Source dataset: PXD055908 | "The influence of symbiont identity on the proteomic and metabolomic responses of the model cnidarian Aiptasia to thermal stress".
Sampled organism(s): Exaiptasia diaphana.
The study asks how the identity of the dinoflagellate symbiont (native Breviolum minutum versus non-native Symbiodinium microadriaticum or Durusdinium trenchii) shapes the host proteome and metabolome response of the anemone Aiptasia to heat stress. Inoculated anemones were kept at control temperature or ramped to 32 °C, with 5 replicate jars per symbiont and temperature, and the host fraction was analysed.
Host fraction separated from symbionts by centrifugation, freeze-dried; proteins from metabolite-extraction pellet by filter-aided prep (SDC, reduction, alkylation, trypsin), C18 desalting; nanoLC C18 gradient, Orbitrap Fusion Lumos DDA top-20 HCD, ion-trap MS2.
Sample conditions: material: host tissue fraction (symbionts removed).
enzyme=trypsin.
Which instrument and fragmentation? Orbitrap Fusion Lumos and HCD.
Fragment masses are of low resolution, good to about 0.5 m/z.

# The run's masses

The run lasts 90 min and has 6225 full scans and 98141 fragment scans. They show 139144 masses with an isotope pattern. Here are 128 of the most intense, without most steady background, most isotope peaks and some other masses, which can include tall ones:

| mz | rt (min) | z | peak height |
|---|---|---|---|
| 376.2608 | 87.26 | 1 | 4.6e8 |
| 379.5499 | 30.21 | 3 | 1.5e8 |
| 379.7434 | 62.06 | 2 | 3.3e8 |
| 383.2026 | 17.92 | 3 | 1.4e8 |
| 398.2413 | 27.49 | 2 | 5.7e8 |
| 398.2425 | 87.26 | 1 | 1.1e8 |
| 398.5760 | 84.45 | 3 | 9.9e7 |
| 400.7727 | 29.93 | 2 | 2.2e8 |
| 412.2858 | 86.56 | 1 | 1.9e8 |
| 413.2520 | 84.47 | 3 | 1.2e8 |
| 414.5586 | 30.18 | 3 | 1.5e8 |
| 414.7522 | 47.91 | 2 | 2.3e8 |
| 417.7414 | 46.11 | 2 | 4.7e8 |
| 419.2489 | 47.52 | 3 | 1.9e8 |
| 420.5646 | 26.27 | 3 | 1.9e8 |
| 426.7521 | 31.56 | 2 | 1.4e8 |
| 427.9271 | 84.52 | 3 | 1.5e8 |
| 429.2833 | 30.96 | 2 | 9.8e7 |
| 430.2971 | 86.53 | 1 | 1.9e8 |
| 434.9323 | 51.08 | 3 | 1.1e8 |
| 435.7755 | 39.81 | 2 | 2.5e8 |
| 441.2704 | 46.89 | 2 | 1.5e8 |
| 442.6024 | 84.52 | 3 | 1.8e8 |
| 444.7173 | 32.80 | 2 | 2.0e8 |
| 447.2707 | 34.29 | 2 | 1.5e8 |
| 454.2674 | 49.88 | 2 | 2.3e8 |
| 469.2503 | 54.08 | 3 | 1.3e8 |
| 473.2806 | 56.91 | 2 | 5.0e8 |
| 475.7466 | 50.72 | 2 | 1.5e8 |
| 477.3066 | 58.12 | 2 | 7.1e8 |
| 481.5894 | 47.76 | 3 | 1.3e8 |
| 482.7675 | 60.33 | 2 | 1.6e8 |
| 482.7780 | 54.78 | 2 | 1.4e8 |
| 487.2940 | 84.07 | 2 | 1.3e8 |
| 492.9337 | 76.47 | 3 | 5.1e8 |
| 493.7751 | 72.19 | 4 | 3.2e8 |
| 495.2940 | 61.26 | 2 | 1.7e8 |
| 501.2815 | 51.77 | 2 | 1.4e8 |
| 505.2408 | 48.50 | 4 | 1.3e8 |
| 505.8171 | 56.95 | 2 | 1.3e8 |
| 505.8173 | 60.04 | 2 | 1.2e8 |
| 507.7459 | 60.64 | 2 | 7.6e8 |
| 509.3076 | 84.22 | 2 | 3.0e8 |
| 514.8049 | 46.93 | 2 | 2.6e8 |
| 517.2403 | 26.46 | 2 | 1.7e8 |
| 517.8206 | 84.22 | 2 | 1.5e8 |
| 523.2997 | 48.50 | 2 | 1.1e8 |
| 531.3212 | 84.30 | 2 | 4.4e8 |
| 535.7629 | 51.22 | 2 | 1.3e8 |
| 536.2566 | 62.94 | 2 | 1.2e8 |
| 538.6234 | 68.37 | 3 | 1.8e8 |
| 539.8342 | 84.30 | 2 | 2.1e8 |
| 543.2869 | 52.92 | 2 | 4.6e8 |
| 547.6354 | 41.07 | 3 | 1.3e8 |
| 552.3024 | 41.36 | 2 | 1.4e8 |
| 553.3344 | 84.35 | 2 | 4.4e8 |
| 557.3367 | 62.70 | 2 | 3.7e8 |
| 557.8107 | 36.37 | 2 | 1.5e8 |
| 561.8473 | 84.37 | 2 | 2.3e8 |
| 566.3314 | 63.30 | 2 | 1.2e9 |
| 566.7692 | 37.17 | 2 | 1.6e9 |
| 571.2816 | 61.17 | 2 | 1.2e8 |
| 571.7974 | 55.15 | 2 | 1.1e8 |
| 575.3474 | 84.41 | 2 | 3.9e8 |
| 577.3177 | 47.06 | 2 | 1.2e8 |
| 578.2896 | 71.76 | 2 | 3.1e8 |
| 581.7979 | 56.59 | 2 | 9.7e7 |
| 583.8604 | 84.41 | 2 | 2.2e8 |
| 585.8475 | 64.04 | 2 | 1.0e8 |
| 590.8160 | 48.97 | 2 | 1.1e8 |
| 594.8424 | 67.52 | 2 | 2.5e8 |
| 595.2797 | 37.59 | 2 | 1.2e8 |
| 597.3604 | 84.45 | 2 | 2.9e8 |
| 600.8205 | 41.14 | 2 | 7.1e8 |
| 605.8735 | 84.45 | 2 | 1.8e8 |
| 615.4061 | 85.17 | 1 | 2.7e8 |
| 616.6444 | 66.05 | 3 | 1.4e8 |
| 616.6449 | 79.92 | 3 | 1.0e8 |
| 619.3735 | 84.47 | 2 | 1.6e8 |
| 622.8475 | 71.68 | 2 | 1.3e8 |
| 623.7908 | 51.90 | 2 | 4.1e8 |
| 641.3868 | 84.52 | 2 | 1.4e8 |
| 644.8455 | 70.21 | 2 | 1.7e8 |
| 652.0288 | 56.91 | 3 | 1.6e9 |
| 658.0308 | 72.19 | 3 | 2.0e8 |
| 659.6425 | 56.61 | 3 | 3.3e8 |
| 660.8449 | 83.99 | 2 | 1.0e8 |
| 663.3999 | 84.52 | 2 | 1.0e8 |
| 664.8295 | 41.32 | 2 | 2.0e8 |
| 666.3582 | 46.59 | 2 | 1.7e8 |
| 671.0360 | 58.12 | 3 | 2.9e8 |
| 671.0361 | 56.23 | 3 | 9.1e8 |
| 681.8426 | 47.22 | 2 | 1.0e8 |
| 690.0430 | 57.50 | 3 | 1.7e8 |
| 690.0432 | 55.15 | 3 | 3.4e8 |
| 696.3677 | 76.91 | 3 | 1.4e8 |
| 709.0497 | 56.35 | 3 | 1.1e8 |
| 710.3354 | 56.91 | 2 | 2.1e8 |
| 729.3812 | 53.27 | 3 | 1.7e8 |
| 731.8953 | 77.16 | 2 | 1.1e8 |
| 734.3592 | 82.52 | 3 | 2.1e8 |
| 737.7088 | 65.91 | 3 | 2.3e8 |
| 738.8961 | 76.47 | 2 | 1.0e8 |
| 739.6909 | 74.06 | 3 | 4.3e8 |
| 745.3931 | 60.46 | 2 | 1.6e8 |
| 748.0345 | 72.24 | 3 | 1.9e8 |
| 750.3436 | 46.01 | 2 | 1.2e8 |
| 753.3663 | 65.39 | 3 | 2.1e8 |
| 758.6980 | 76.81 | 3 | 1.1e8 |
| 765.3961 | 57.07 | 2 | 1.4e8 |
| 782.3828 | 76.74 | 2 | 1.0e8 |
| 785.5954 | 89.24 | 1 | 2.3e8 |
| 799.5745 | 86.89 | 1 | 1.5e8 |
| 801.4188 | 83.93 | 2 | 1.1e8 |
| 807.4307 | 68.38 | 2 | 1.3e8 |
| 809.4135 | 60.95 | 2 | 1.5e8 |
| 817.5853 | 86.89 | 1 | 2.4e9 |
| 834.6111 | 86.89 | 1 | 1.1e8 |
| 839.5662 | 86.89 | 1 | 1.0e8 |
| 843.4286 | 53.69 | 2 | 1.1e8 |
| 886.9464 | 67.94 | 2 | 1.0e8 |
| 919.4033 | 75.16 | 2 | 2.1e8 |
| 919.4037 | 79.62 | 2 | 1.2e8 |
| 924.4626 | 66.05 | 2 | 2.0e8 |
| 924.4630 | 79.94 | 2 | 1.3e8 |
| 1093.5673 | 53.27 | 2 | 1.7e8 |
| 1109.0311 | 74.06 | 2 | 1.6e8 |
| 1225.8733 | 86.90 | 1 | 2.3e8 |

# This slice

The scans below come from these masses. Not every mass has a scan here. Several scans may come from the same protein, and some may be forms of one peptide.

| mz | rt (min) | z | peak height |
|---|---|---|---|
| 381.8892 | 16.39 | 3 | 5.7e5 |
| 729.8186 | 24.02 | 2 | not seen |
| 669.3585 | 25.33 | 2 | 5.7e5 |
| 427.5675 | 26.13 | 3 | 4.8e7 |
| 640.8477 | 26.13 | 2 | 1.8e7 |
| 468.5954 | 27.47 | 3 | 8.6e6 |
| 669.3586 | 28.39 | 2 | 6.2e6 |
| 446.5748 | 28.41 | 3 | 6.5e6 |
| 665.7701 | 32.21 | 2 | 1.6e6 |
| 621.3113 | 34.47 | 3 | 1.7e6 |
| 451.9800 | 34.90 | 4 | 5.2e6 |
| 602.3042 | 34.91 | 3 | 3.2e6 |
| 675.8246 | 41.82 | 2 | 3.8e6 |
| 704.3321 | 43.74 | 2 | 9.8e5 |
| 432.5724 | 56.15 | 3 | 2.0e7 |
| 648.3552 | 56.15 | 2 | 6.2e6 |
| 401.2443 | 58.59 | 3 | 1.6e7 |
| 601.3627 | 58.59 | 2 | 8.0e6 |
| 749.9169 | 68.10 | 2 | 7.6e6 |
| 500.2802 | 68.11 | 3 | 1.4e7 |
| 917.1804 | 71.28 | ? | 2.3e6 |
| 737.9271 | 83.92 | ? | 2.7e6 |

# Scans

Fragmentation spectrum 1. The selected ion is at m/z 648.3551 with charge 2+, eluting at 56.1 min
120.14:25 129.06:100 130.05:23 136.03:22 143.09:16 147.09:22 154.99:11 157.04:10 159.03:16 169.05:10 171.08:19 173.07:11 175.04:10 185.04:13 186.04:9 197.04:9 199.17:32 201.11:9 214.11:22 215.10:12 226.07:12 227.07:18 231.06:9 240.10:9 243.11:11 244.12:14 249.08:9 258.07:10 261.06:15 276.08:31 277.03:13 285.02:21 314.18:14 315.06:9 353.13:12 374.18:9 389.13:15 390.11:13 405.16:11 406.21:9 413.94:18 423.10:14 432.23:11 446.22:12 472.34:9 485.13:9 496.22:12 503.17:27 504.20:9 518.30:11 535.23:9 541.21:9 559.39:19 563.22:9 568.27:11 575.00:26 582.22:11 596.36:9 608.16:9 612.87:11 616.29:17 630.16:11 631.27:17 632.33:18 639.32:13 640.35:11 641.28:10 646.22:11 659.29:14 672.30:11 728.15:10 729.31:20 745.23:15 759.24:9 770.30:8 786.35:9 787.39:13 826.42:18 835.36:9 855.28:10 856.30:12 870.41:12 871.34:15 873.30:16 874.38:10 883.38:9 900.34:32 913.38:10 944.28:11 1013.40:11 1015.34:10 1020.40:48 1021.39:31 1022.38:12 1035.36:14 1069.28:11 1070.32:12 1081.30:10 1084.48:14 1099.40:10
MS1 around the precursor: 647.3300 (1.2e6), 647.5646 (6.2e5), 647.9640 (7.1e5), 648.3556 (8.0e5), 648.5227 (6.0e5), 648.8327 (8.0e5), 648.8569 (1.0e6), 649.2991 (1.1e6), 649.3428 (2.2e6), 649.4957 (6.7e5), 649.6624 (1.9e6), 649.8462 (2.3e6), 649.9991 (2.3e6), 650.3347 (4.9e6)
Fragment annotation: y(1) (147.09); y(2) (261.06); y(3) (374.18); y(4) (503.17); y(5) (632.33); y(6) (745.23); y(7) (873.30); y(8) (1020.40); b(2) (276.08); b(3) (423.10); b(8) (1035.36); y(1)-H2O (129.06); y(2)-H2O (243.11); b(2)-H2O (258.07); b(3)-H2O (405.16); b(5)-H2O (646.22); p-H2O++ (639.32); y(4) iso1 (504.20); y(7) iso1 (874.38); y(8) iso1 (1021.39)
Ranked matches:
  FKFQIEELNK: almost certain
From: Uncharacterized protein (A0A913WWE5)

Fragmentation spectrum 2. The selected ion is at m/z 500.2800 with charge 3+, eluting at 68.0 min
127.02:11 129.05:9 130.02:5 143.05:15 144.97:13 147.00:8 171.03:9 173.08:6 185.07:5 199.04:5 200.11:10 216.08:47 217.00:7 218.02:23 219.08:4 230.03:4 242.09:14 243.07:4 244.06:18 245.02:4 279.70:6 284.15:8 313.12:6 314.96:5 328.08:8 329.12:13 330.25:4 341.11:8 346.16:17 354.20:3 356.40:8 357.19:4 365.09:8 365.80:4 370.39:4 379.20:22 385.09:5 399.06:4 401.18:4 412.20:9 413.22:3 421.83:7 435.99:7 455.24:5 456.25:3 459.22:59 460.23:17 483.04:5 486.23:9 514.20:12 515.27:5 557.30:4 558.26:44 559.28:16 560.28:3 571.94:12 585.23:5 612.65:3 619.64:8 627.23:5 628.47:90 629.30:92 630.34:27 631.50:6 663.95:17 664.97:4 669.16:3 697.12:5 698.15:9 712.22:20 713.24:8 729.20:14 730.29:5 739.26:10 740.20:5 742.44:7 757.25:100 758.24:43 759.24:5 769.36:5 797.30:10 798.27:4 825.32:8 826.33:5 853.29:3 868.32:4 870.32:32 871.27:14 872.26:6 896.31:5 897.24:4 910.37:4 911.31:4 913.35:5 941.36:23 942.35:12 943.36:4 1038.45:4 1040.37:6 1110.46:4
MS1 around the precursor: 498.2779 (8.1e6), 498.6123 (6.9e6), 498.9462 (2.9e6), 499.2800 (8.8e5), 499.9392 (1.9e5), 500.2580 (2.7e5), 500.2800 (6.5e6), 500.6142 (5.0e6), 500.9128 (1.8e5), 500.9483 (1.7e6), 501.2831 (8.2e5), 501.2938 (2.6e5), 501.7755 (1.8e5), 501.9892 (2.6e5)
Fragment annotation: y(1) (147.00); y(2) (218.02); y(3) (346.16); y(4) (459.22); y(5) (558.26); y(6) (629.30); y(7) (742.44); y(10)++ (571.94); y(11)++ (628.47); y(12)++ (663.95); b(1) (173.08); b(2) (244.06); b(6) (757.25); b(6)++ (379.20); b(7) (870.32); b(8) (941.36); b(9) (1040.37); y(1)-H2O (129.05); y(2)-H2O (200.11); y(3)-H2O (328.08); b(6)-H2O (739.26); a(1) (144.97); a(2) (216.08); a(3) or y(3)-NH3 (329.12); y(4) iso1 (460.23); y(5) iso1 (559.28); y(6) iso1 (630.34); b(6) iso1 (758.24); b(7) iso1 (871.27); b(8) iso1 (942.35)
Ranked matches:
  [Carbamidomethyl]-DALRDEIAVLQAK: more likely than not
  D[Carbamidomethyl]ALRDEIAVLQAK: less likely
Same sequence; the site is what is uncertain.
From: Uncharacterized protein (A0A913WWE5)

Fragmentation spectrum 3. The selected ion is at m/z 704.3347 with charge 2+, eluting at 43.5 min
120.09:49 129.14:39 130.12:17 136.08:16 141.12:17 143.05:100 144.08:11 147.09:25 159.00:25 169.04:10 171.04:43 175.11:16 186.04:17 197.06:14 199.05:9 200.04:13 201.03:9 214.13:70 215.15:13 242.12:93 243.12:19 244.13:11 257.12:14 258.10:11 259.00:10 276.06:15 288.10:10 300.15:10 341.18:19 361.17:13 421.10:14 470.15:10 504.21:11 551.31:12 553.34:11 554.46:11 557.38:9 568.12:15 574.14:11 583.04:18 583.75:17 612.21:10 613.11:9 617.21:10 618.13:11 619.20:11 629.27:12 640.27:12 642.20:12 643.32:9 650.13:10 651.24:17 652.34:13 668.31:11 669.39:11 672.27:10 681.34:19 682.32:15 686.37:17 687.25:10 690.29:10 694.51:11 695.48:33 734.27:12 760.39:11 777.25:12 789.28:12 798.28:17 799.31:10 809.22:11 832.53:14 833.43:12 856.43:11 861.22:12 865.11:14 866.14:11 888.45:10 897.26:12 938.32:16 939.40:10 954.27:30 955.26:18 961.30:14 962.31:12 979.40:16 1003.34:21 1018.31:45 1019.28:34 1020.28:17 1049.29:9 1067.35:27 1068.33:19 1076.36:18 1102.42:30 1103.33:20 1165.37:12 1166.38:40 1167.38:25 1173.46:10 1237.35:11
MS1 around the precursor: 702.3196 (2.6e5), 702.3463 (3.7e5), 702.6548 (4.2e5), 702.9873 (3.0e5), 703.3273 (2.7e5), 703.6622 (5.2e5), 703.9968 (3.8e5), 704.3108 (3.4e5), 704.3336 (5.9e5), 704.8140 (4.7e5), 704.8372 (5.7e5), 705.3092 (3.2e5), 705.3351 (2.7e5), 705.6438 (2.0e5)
Fragment annotation: y(1) (147.09); y(3) (421.10); y(4) (568.12); y(5) (681.34); y(6) (809.22); y(7) (938.32); y(8) (1067.35); y(9) (1166.38); y(9)++ (583.75); y(10)++ (619.20); b(1) (171.04); b(2) (242.12); b(3) (341.18); b(4) (470.15); y(1)-H2O (129.14); a(1) (143.05); a(2) (214.13); p-H2O++ (695.48); y(7) iso1 (939.40); y(8) iso1 (1068.33); y(9) iso1 (1167.38)
Ranked matches:
  [Carbamidomethyl]-LAVEEQLM[Oxidation]NC[Carbamidomethyl]K: highly likely
From: Uncharacterized protein (A0A913WWE5)

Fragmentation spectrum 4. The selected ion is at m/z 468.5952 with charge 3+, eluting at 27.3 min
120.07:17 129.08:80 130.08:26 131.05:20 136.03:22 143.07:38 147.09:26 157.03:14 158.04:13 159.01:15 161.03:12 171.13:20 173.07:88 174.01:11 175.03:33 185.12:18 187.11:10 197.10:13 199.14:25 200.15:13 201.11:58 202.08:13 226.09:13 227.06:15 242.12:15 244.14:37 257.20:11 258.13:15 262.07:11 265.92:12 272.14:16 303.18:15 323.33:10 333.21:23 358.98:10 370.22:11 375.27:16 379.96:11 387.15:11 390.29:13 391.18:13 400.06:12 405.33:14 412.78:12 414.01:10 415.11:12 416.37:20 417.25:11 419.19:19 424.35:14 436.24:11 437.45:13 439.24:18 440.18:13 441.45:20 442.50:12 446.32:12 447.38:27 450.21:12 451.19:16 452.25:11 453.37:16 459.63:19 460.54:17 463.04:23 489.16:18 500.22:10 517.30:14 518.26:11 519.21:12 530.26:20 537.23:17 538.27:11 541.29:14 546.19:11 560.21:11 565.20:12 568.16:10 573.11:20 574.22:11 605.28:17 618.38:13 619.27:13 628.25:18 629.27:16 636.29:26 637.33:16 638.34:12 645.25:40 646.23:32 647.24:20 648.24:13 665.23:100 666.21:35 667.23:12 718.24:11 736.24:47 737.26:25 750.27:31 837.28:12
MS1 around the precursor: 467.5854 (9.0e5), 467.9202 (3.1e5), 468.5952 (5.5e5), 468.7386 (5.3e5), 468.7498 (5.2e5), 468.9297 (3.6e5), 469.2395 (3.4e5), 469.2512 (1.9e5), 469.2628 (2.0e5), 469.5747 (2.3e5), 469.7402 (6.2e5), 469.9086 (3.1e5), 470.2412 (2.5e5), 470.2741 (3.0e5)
Fragment annotation: y(1) (175.03); y(2) (303.18); y(4) (530.26); y(5) (645.25); b(2) (242.12); b(3) (370.22); b(4) (517.30); y(1)-H2O (157.03); b(4)-NH3 (500.22)
Ranked matches:
  KLQM[Oxidation]EIDNLKR: highly likely
From: Uncharacterized protein (A0A913WWE5)

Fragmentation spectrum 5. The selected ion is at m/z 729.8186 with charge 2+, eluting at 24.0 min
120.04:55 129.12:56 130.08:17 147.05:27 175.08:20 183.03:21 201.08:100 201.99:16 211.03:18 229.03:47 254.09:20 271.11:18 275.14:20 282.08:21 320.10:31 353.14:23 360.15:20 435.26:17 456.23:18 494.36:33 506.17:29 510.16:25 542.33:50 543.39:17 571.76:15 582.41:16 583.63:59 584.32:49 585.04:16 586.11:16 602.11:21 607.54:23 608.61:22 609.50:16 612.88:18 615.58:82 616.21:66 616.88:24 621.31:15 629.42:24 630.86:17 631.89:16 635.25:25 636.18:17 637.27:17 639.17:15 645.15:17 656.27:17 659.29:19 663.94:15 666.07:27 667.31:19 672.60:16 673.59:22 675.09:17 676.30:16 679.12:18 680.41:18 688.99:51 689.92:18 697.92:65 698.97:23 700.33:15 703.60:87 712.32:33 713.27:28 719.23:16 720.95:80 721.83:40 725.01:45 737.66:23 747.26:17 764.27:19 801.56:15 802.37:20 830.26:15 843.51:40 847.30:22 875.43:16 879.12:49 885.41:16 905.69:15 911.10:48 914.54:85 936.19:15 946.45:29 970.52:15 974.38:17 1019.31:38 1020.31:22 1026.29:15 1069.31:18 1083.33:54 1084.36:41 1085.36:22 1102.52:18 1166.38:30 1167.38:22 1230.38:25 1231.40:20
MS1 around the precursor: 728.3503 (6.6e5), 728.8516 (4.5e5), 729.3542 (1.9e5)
Fragment annotation: y(1) (147.05); y(2) (275.14); y(3) (435.26); y(4) (506.17); y(5) (635.25); y(6) (764.27); y(7) (911.10); y(7)++ (456.23); y(8) (1026.29); y(9) (1083.33); y(9)++ (542.33); y(10) (1230.38); y(10)++ (615.58); b(2) (229.03); y(6)-NH3 (747.26); b(2)-H2O (211.03); b(10)-H2O (1166.38); a(2) (201.08); p-H2O++ (720.95); imm(F) (120.04); y(9) iso1 (1084.36); b(10)-H2O iso1 (1167.38); y(10) iso1 (1231.40)
Ranked matches:
  EVFGDM[Oxidation]EEAC[Carbamidomethyl]KK: almost certain
From: Uncharacterized protein (A0A913WWE5)

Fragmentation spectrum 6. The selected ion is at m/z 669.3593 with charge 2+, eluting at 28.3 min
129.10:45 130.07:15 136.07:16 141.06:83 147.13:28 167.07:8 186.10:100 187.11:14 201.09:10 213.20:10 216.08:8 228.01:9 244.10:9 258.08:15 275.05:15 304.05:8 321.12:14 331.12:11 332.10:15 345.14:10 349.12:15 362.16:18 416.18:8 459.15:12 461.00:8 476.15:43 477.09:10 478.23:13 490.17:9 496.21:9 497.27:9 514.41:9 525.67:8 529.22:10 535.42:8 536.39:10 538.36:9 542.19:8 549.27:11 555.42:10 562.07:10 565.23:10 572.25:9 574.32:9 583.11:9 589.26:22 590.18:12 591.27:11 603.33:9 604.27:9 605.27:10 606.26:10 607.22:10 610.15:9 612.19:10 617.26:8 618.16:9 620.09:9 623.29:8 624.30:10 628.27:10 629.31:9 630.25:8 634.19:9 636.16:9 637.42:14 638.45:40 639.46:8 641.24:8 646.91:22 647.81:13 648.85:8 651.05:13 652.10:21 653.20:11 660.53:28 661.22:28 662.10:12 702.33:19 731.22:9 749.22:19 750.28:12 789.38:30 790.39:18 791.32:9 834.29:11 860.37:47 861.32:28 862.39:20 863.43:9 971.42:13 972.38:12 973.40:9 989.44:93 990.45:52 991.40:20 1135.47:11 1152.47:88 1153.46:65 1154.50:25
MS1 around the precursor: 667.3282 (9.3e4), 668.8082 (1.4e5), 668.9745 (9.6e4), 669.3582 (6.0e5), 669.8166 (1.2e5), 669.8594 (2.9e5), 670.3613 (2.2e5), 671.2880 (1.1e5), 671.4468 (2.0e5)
Fragment annotation: y(1) (147.13); y(2) (275.05); y(3) (362.16); y(4) (476.15); y(5) (589.26); y(6) (702.33); y(7) (789.38); y(8) (860.37); y(9) (989.44); y(10) (1152.47); b(1) (186.10); b(2) (349.12); b(3) (478.23); b(4) (549.27); b(5) (636.16); b(6) (749.22); y(1)-H2O (129.10); y(2)-NH3 (258.08); y(3)-NH3 (345.14); y(4)-NH3 (459.15); y(5)-NH3 (572.25); y(9)-H2O (971.42); y(10)-NH3 (1135.47); b(2)-H2O (331.12); b(2)-NH3 (332.10); a(2) (321.12); p-H2O++ (660.53); imm(Y) (136.07); y(4) iso1 (477.09); b(6) iso1 (750.28); y(7) iso1 (790.39); y(8) iso1 (861.32); y(9) iso1 (990.45); y(10) iso1 (1153.46)
Ranked matches:
  [Carbamidomethyl]-KYEASLINSQK: highly likely
From: Uncharacterized protein (A0A913WWE5)

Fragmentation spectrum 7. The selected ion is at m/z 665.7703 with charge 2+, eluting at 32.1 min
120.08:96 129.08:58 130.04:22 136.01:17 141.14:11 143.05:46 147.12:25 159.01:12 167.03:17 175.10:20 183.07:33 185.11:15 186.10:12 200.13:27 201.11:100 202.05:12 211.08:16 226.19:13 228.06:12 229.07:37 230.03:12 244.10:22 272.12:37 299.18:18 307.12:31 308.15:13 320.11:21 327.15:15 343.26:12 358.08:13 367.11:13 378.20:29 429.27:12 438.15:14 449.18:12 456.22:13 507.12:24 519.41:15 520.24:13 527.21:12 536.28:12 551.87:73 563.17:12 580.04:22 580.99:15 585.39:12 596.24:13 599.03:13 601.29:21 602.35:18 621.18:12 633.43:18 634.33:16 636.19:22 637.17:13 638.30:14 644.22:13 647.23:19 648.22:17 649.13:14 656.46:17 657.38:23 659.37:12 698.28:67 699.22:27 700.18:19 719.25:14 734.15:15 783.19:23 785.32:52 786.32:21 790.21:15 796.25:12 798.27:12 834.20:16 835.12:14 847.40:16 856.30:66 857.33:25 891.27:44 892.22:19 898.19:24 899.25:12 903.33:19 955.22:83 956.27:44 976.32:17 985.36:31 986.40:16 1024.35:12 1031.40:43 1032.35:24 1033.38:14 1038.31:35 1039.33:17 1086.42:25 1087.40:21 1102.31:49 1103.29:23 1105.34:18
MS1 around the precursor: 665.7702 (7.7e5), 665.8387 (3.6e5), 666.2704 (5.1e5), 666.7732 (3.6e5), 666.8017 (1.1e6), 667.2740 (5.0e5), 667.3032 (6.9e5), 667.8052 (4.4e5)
Compared with scan 5, this peptide measures about 128.10 Da lighter. Recurring here: that scan's b(2) and y(1). Shifted by that mass: that scan's y(3) to 307.12 (y(2) here), y(4) to 378.20 (y(3) here), y(5) to 507.12 (y(4) here), y(6) to 636.19 (y(5) here), y(7) to 783.19 (y(6) here).
Fragment annotation: y(1) (147.12); y(2) (307.12); y(3) (378.20); y(4) (507.12); y(5) (636.19); y(6) (783.19); y(7) (898.19); y(8) (955.22); y(9) (1102.31); y(9)++ (551.87); y(10)++ (601.29); b(2) (229.07); b(9) (1024.35); y(1)-H2O (129.08); b(2)-H2O (211.08); b(3)-H2O (358.08); a(2) (201.11); imm(F) (120.08); y(7) iso1 (899.25); y(8) iso1 (956.27); y(9) iso1 (1103.29)
Ranked matches:
  EVFGDM[Oxidation]EEAC[Carbamidomethyl]K: almost certain
From: Uncharacterized protein (A0A913WWE5)

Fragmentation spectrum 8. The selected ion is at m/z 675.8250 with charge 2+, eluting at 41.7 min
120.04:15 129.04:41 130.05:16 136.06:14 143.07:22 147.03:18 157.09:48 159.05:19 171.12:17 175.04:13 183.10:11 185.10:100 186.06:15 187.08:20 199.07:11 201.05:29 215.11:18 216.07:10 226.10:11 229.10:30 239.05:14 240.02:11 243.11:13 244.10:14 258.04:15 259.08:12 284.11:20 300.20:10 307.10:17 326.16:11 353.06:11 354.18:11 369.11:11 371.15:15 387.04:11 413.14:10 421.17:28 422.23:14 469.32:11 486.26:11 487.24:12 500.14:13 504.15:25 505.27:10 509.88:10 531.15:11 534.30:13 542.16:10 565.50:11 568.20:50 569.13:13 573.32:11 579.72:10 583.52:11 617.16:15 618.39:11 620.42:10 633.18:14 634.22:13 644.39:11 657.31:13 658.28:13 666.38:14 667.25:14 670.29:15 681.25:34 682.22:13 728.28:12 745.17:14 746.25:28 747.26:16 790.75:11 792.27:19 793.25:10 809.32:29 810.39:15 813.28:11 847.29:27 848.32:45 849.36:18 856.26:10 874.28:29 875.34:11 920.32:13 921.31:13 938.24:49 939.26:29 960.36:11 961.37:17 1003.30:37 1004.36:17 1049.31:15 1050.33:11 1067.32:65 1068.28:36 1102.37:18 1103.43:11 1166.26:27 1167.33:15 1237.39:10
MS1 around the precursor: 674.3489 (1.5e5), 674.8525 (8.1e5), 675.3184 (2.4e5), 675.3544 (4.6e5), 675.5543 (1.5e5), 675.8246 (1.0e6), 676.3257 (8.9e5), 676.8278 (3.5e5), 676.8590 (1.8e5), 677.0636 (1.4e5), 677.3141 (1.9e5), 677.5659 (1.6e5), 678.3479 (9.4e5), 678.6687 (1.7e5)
Against scan 3, the neutral mass is about 57.02 Da lighter. Recurring here: scan 3's y(1), y(3), y(4), y(5), y(6), y(7) and y(8). Moved by the same mass: that scan's b(2) to 185.10, b(3) to 284.11, b(4) to 413.14.
Fragment annotation: y(1) (147.03); y(2) (307.10); y(3) (421.17); y(4) (568.20); y(5) (681.25); y(6) (809.32); y(7) (938.24); y(8) (1067.32); y(8)++ (534.30); y(10) (1237.39); b(2) (185.10); b(3) (284.11); b(4) (413.14); b(5) (542.16); b(6) (670.29); y(1)-H2O (129.04); y(6)-NH3 (792.27); y(7)-H2O (920.32); y(7)-NH3 (921.31); a(2) (157.09); y(4) iso1 (569.13); y(5) iso1 (682.22); y(6)-NH3 iso1 (793.25); y(6) iso1 (810.39); y(7) iso1 (939.26); y(8) iso1 (1068.28)
Ranked matches:
  LAVEEQLM[Oxidation]NC[Carbamidomethyl]K: almost certain
From: Uncharacterized protein (A0A913WWE5)

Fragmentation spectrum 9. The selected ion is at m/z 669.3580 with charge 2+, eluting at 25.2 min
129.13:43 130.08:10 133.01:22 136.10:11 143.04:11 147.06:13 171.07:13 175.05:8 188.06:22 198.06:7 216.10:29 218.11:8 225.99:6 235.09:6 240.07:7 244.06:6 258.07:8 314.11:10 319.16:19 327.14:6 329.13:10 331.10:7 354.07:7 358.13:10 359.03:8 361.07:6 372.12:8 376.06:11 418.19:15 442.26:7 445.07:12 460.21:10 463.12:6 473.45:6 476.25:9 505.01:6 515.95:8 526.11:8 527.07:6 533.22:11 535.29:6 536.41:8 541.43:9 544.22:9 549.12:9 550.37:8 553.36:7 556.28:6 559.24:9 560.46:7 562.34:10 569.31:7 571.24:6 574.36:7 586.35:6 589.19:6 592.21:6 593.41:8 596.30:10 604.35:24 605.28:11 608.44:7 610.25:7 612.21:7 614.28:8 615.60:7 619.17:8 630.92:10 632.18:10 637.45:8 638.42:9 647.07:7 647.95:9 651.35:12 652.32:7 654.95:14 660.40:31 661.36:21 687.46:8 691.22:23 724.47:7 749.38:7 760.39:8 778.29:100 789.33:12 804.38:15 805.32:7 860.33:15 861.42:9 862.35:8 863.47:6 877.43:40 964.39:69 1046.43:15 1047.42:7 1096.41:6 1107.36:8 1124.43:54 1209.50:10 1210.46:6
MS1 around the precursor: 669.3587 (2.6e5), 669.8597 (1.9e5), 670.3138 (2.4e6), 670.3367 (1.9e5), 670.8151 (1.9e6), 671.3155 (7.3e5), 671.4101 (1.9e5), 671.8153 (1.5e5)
Fragment annotation: y(1) (147.06); y(4) (476.25); y(5) (589.19); y(7) (789.33); y(8) (860.33); y(9) (1046.43); y(10) (1209.50); b(4) (549.12); b(6) (749.38); y(1)-H2O (129.13); y(2)-NH3 (258.07); y(5)-H2O (571.24); b(3)-H2O (460.21); b(5)-NH3 (619.17); b(10)++ or y(10)-H2O++ (596.30); p-H2O++ (660.40); imm(Y) (136.10); y(8) iso1 (861.42); y(9) iso1 (1047.42); y(10) iso1 (1210.46)
Ranked matches:
  KYE[Carbamidomethyl]ASLINSQK: less likely
From: Uncharacterized protein (A0A913WWE5), if the peptide is right

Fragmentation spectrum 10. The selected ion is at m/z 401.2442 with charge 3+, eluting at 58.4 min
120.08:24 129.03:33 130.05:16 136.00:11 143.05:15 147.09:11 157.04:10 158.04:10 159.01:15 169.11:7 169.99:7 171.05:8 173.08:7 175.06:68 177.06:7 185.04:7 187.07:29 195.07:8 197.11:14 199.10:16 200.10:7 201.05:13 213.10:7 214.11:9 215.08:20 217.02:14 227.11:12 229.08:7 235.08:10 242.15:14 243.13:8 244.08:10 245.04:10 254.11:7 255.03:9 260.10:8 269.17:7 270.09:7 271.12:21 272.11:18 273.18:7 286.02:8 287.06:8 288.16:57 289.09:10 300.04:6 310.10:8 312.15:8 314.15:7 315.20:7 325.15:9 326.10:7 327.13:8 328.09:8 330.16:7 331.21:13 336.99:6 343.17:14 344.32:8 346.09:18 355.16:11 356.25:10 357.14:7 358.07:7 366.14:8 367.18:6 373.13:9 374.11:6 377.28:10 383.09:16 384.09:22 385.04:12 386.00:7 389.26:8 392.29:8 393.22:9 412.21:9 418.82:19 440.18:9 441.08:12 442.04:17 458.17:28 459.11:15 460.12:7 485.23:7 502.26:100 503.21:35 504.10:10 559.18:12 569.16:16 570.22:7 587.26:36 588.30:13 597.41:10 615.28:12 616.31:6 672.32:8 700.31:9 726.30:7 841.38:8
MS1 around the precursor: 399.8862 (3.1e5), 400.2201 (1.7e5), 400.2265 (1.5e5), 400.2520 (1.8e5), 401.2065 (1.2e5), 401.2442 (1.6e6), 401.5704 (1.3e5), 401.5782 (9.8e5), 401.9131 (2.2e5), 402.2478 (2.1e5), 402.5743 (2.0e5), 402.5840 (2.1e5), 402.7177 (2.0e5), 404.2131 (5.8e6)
Fragment annotation: y(1) (175.06); y(2) (288.16); y(4) (502.26); y(5) (615.28); b(2) (242.15); b(3) (343.17); b(4) (458.17); b(5) (587.26); b(6) (700.31); y(1)-H2O (157.04); y(1)-NH3 (158.04); y(2)-NH3 (271.12); y(4)-NH3 (485.23); b(3)-H2O (325.15); b(4)-H2O (440.18); a(2) (214.11); a(3) (315.20); y(4) iso1 (503.21); b(5) iso1 (588.30); y(5) iso1 (616.31)
Ranked matches:
  KLTDELTLIR: almost certain
From: Uncharacterized protein (A0A913WWE5)

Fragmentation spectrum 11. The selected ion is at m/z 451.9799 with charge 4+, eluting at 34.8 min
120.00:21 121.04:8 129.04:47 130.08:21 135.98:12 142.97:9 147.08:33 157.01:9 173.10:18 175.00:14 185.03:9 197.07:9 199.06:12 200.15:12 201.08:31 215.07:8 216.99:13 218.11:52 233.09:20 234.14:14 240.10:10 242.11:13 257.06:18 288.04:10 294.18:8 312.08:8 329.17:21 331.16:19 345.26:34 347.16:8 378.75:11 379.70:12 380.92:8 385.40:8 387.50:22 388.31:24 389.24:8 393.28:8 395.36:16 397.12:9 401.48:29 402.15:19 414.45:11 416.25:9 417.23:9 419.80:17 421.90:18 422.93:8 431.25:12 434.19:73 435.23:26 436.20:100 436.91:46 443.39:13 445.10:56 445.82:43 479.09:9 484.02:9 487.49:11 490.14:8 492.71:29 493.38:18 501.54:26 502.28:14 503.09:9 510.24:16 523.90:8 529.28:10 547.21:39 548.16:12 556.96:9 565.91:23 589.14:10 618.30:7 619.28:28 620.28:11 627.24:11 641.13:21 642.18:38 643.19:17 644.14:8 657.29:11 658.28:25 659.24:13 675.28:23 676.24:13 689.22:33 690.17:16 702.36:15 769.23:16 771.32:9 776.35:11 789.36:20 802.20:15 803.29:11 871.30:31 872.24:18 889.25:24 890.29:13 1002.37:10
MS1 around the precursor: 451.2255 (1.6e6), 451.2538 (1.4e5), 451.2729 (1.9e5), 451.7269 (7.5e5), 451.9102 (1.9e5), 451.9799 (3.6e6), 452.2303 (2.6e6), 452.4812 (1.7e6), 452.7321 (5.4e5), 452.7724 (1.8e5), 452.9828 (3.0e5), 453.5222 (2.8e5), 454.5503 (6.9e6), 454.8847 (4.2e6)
Fragment annotation: y(1) (147.08); y(2) (218.11); y(3) (347.16); y(4) (434.19); y(5) (547.21); y(6) (675.28); b(8) (689.22); b(8)++ (345.26); b(10) (889.25); b(10)++ (445.10); b(11) (1002.37); b(12)++ (565.91); y(1)-H2O (129.04); y(2)-NH3 (201.08); y(5)-H2O (529.28); y(6)-H2O (657.29); y(6)-NH3 (658.28); b(10)-H2O (871.30); b(10)-H2O++ (436.20); b(9)++ or y(7)++ (402.15); y(4) iso1 (435.23); y(5) iso1 (548.16); y(6)-NH3 iso1 (659.24); b(8) iso1 (690.17); b(10)-H2O iso1 (872.24); b(10) iso1 (890.29)
Ranked matches:
  GGGHGHGEISLQQISEAK: almost certain
From: Uncharacterized protein (A0A913WWE5)

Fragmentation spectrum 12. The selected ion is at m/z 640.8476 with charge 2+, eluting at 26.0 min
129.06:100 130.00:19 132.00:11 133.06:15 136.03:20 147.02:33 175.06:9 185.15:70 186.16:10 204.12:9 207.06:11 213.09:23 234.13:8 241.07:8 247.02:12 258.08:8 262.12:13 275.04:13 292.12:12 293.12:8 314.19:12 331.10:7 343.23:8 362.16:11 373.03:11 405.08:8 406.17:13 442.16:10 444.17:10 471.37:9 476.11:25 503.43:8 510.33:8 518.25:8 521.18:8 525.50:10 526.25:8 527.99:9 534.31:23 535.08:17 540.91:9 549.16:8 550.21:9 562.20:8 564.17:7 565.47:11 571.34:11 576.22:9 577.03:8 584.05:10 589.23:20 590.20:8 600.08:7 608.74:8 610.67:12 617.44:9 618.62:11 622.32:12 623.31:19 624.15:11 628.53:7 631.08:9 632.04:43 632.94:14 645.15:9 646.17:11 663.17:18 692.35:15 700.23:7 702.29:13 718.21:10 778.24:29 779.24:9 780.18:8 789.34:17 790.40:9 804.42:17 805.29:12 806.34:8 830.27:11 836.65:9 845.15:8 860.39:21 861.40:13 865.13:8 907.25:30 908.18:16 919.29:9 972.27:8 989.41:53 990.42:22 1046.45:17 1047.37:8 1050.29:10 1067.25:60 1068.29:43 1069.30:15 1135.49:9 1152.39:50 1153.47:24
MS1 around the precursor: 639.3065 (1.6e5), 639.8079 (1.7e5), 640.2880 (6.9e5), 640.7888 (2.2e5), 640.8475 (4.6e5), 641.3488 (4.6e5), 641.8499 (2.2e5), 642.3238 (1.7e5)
Against scan 6, the neutral mass is about 57.02 Da lighter. Shared peaks include scan 6's y(3), y(4), y(5), y(6), y(7), y(8), y(9) and y(10). Shifted by that mass: that scan's b(2) to 292.12, b(6) to 692.35.
Fragment annotation: y(1) (147.02); y(3) (362.16); y(4) (476.11); y(5) (589.23); y(6) (702.29); y(7) (789.34); y(8) (860.39); y(9) (989.41); y(10) (1152.39); b(2) (292.12); b(6) (692.35); b(8) (919.29); y(1)-H2O (129.06); y(2)-NH3 (258.08); y(10)-NH3 (1135.49); b(5)-NH3 (562.20); y(2) or b(2)-NH3 (275.04); p-H2O++ (632.04); imm(Y) (136.03); y(5) iso1 (590.20); y(7) iso1 (790.40); y(8) iso1 (861.40); y(9) iso1 (990.42); y(10) iso1 (1153.47)
Ranked matches:
  KYEASLINSQK: almost certain
From: Uncharacterized protein (A0A913WWE5)

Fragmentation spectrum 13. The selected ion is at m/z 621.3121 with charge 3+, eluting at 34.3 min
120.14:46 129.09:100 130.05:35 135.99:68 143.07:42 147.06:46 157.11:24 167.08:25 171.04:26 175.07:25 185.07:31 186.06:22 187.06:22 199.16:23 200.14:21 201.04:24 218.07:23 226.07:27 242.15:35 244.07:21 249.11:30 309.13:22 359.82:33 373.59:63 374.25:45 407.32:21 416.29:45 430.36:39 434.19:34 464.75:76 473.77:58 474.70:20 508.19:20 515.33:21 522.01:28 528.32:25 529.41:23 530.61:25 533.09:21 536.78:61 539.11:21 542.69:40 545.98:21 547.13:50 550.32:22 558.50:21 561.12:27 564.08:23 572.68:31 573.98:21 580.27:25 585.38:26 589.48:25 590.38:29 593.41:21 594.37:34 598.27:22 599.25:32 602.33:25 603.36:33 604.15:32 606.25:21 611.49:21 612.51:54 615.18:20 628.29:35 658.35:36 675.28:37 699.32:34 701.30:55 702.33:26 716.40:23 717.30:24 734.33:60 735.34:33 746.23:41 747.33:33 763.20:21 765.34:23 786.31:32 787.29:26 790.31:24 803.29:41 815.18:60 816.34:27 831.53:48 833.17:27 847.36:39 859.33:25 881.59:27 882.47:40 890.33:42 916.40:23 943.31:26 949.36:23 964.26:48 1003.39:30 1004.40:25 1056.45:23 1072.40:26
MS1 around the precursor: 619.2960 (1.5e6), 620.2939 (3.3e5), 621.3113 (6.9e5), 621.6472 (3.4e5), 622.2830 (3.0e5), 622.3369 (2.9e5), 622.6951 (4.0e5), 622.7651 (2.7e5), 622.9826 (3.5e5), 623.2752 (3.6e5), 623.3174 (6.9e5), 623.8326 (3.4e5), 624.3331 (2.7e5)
Fragment annotation: y(1) (147.06); y(2) (218.07); y(4) (434.19); y(5) (547.13); y(6) (675.28); y(7) (803.29); y(8) (916.40); y(9) (1003.39); b(7)++ (309.13); b(8) (746.23); b(8)++ (373.59); b(9) (859.33); b(9)++ (430.36); b(10)++ (473.77); b(12)++ (594.37); b(13)++ (658.35); y(1)-H2O (129.09); y(2)-NH3 (201.04); b(12)-H2O++ (585.38)
Ranked matches:
  GGGH[Carbamidomethyl]GHGEISLQQISEAK: less likely
  GGGHGH[Carbamidomethyl]GEISLQQISEAK: less likely
  [Carbamidomethyl]-GGGHGHGEISLQQISEAK: less likely
  GGGHGHGE[Carbamidomethyl]ISLQQISEAK: less likely
Same sequence; the site is what is uncertain.
From: Uncharacterized protein (A0A913WWE5), if the peptide is right

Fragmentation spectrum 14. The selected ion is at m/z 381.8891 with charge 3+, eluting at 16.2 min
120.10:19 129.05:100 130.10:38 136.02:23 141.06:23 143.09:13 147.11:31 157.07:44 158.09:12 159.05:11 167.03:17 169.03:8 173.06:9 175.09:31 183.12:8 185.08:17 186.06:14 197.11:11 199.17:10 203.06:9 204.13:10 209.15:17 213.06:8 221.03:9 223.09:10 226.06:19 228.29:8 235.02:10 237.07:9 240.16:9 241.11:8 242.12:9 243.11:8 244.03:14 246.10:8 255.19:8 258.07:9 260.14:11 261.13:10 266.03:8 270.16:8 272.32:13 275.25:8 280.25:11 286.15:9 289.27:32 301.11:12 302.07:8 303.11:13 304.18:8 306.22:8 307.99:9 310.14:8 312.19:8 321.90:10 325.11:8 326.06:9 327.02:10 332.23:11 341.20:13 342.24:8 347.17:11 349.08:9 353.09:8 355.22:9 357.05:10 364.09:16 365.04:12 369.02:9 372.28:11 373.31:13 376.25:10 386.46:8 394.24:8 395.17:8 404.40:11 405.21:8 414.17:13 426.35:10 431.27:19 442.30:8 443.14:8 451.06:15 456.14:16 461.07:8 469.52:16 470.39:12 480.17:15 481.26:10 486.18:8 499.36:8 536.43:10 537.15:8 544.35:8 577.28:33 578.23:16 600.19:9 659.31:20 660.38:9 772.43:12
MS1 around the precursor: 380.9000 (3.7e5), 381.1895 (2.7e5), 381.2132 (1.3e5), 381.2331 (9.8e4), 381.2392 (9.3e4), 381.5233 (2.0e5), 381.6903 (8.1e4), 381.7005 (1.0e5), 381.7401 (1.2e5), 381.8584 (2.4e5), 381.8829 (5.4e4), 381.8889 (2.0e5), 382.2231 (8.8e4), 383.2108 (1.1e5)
Fragment annotation: y(1) (175.09); y(2) (303.11); y(3) (431.27); y(4) (544.35); y(5) (659.31); y(6) (772.43); b(1) (129.05); b(2) (244.03); b(5) (600.19); y(1)-H2O (157.07); y(2)-NH3 (286.15); b(2)-H2O (226.06); y(5) iso1 (660.38)
Ranked matches:
  [Carbamidomethyl]-ADKIDLQKR: about even
  AD[Carbamidomethyl]KIDLQKR: less likely
Same sequence; the site is what is uncertain.
From: Uncharacterized protein (A0A913WWE5), if the peptide is right

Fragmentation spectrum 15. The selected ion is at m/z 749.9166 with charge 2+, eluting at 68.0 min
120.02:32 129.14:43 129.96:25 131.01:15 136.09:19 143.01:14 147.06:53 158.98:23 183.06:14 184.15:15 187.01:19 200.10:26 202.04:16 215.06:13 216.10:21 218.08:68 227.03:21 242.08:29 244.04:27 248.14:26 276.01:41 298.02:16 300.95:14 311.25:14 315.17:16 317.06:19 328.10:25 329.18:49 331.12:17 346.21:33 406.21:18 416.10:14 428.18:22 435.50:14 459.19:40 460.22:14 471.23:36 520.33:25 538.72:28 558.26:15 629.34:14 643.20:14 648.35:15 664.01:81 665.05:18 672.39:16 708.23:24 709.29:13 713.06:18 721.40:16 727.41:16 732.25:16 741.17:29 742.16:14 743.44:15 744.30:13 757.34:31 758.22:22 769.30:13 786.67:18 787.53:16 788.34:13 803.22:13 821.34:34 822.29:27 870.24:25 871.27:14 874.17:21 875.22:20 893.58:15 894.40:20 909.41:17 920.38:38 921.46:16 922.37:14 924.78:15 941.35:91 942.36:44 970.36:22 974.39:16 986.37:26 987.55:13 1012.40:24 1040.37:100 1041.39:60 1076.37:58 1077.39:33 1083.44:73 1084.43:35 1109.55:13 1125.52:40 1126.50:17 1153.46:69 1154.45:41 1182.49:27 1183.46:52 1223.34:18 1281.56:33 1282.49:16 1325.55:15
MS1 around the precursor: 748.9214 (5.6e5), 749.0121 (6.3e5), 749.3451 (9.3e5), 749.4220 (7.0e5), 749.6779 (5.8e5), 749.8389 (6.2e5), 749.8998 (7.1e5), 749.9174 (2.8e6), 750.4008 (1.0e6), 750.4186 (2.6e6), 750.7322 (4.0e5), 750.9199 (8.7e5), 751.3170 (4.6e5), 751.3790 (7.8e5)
Fragment annotation: y(1) (147.06); y(2) (218.08); y(3) (346.21); y(4) (459.19); y(5) (558.26); y(6) (629.34); y(6)++ (315.17); y(9) (986.37); y(12)++ (664.01); b(2) (244.04); b(6) (757.34); b(7) (870.24); b(8) (941.35); b(8)++ (471.23); b(9) (1040.37); b(10) (1153.46); b(11) (1281.56); y(2)-H2O (200.10); y(3)-H2O (328.10); a(3) (329.18); y(4) iso1 (460.22); b(7) iso1 (871.27); b(8) iso1 (942.36); y(9) iso1 (987.55); b(9) iso1 (1041.39); b(10) iso1 (1154.45); b(11) iso1 (1282.49)
Ranked matches:
  D[Carbamidomethyl]ALRDEIAVLQAK: about even
  [Carbamidomethyl]-DALRDEIAVLQAK: less likely
Same sequence; the site is what is uncertain.
From: Uncharacterized protein (A0A913WWE5), if the peptide is right

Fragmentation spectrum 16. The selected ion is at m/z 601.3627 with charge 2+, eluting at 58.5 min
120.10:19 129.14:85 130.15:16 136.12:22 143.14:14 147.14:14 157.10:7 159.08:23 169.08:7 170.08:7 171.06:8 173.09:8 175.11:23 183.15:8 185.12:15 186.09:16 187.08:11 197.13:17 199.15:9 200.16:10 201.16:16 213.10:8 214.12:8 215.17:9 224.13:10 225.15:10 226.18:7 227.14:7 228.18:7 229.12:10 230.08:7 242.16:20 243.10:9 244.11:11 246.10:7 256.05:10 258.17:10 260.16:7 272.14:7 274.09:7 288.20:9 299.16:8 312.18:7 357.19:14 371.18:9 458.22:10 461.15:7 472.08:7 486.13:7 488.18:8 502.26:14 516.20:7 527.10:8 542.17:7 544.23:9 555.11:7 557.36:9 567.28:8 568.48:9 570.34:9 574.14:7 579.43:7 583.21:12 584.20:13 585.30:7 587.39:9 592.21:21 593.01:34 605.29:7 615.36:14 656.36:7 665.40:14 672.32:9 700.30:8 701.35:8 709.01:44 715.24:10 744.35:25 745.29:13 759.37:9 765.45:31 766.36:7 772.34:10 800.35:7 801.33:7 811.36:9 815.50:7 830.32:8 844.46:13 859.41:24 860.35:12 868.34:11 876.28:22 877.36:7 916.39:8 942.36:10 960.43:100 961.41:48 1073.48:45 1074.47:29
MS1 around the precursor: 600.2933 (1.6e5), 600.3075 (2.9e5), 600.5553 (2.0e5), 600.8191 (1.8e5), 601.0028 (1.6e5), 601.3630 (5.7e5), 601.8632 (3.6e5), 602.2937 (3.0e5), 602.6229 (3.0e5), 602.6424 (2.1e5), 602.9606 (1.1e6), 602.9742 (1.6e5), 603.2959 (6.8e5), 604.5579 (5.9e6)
Same neutral mass as scan 10, in a different charge state and at about the same time. Recurring here: scan 10's b(2), b(4), b(6), y(1), y(2), y(4) and y(5).
Fragment annotation: y(1) (175.11); y(2) (288.20); y(4) (502.26); y(5) (615.36); y(6) (744.35); y(7) (859.41); y(8) (960.43); y(9) (1073.48); b(2) (242.16); b(4) (458.22); b(6) (700.30); b(7) (801.33); y(1)-H2O (157.10); b(2)-H2O (224.13); b(2)-NH3 (225.15); p-H2O++ (592.21); y(6) iso1 (745.29); y(7) iso1 (860.35); y(8) iso1 (961.41); y(9) iso1 (1074.47)
Ranked matches:
  KLTDELTLIR: almost certain
From: Uncharacterized protein (A0A913WWE5)

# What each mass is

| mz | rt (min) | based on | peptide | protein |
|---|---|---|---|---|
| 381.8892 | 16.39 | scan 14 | [Carbamidomethyl]-ADKIDLQKR (only a guess) | Uncharacterized protein (A0A913WWE5), if the peptide is right |
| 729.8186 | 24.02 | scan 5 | EVFGDM[Oxidation]EEAC[Carbamidomethyl]KK | Uncharacterized protein (A0A913WWE5) |
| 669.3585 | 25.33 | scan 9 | KYE[Carbamidomethyl]ASLINSQK (only a guess) | Uncharacterized protein (A0A913WWE5), if the peptide is right |
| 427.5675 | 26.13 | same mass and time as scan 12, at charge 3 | KYEASLINSQK | Uncharacterized protein (A0A913WWE5) |
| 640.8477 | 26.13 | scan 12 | KYEASLINSQK | Uncharacterized protein (A0A913WWE5) |
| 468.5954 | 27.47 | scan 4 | KLQM[Oxidation]EIDNLKR | Uncharacterized protein (A0A913WWE5) |
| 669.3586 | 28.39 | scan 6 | [Carbamidomethyl]-KYEASLINSQK | Uncharacterized protein (A0A913WWE5) |
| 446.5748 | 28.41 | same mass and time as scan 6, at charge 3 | [Carbamidomethyl]-KYEASLINSQK | Uncharacterized protein (A0A913WWE5) |
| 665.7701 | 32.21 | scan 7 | EVFGDM[Oxidation]EEAC[Carbamidomethyl]K | Uncharacterized protein (A0A913WWE5) |
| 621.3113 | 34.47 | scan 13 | GGGH[Carbamidomethyl]GHGEISLQQISEAK (only a guess) | Uncharacterized protein (A0A913WWE5), if the peptide is right |
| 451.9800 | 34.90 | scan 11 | GGGHGHGEISLQQISEAK | Uncharacterized protein (A0A913WWE5) |
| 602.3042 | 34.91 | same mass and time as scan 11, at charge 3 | GGGHGHGEISLQQISEAK | Uncharacterized protein (A0A913WWE5) |
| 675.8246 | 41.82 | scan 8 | LAVEEQLM[Oxidation]NC[Carbamidomethyl]K | Uncharacterized protein (A0A913WWE5) |
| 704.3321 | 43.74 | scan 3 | [Carbamidomethyl]-LAVEEQLM[Oxidation]NC[Carbamidomethyl]K | Uncharacterized protein (A0A913WWE5) |
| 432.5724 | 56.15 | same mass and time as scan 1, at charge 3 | FKFQIEELNK | Uncharacterized protein (A0A913WWE5) |
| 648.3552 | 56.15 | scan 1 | FKFQIEELNK | Uncharacterized protein (A0A913WWE5) |
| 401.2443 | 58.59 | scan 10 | KLTDELTLIR | Uncharacterized protein (A0A913WWE5) |
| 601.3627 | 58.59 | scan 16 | KLTDELTLIR | Uncharacterized protein (A0A913WWE5) |
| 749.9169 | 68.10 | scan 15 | D[Carbamidomethyl]ALRDEIAVLQAK (only a guess) | Uncharacterized protein (A0A913WWE5), if the peptide is right |
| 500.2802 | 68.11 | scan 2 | [Carbamidomethyl]-DALRDEIAVLQAK (site uncertain) | Uncharacterized protein (A0A913WWE5) |
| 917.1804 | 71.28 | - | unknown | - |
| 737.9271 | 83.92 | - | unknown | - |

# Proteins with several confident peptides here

- Scans 1, 2, 3, 4, 5, 6, 7, 8, 10, 11, 12 and 16: 9 peptides of Uncharacterized protein (A0A913WWE5). These scans cover residues 40-79, 87-97, 100-110, 115-124, 209-221 and 249-259 of its 2825 residues. Scans 9, 13, 14 and 15 may belong here too.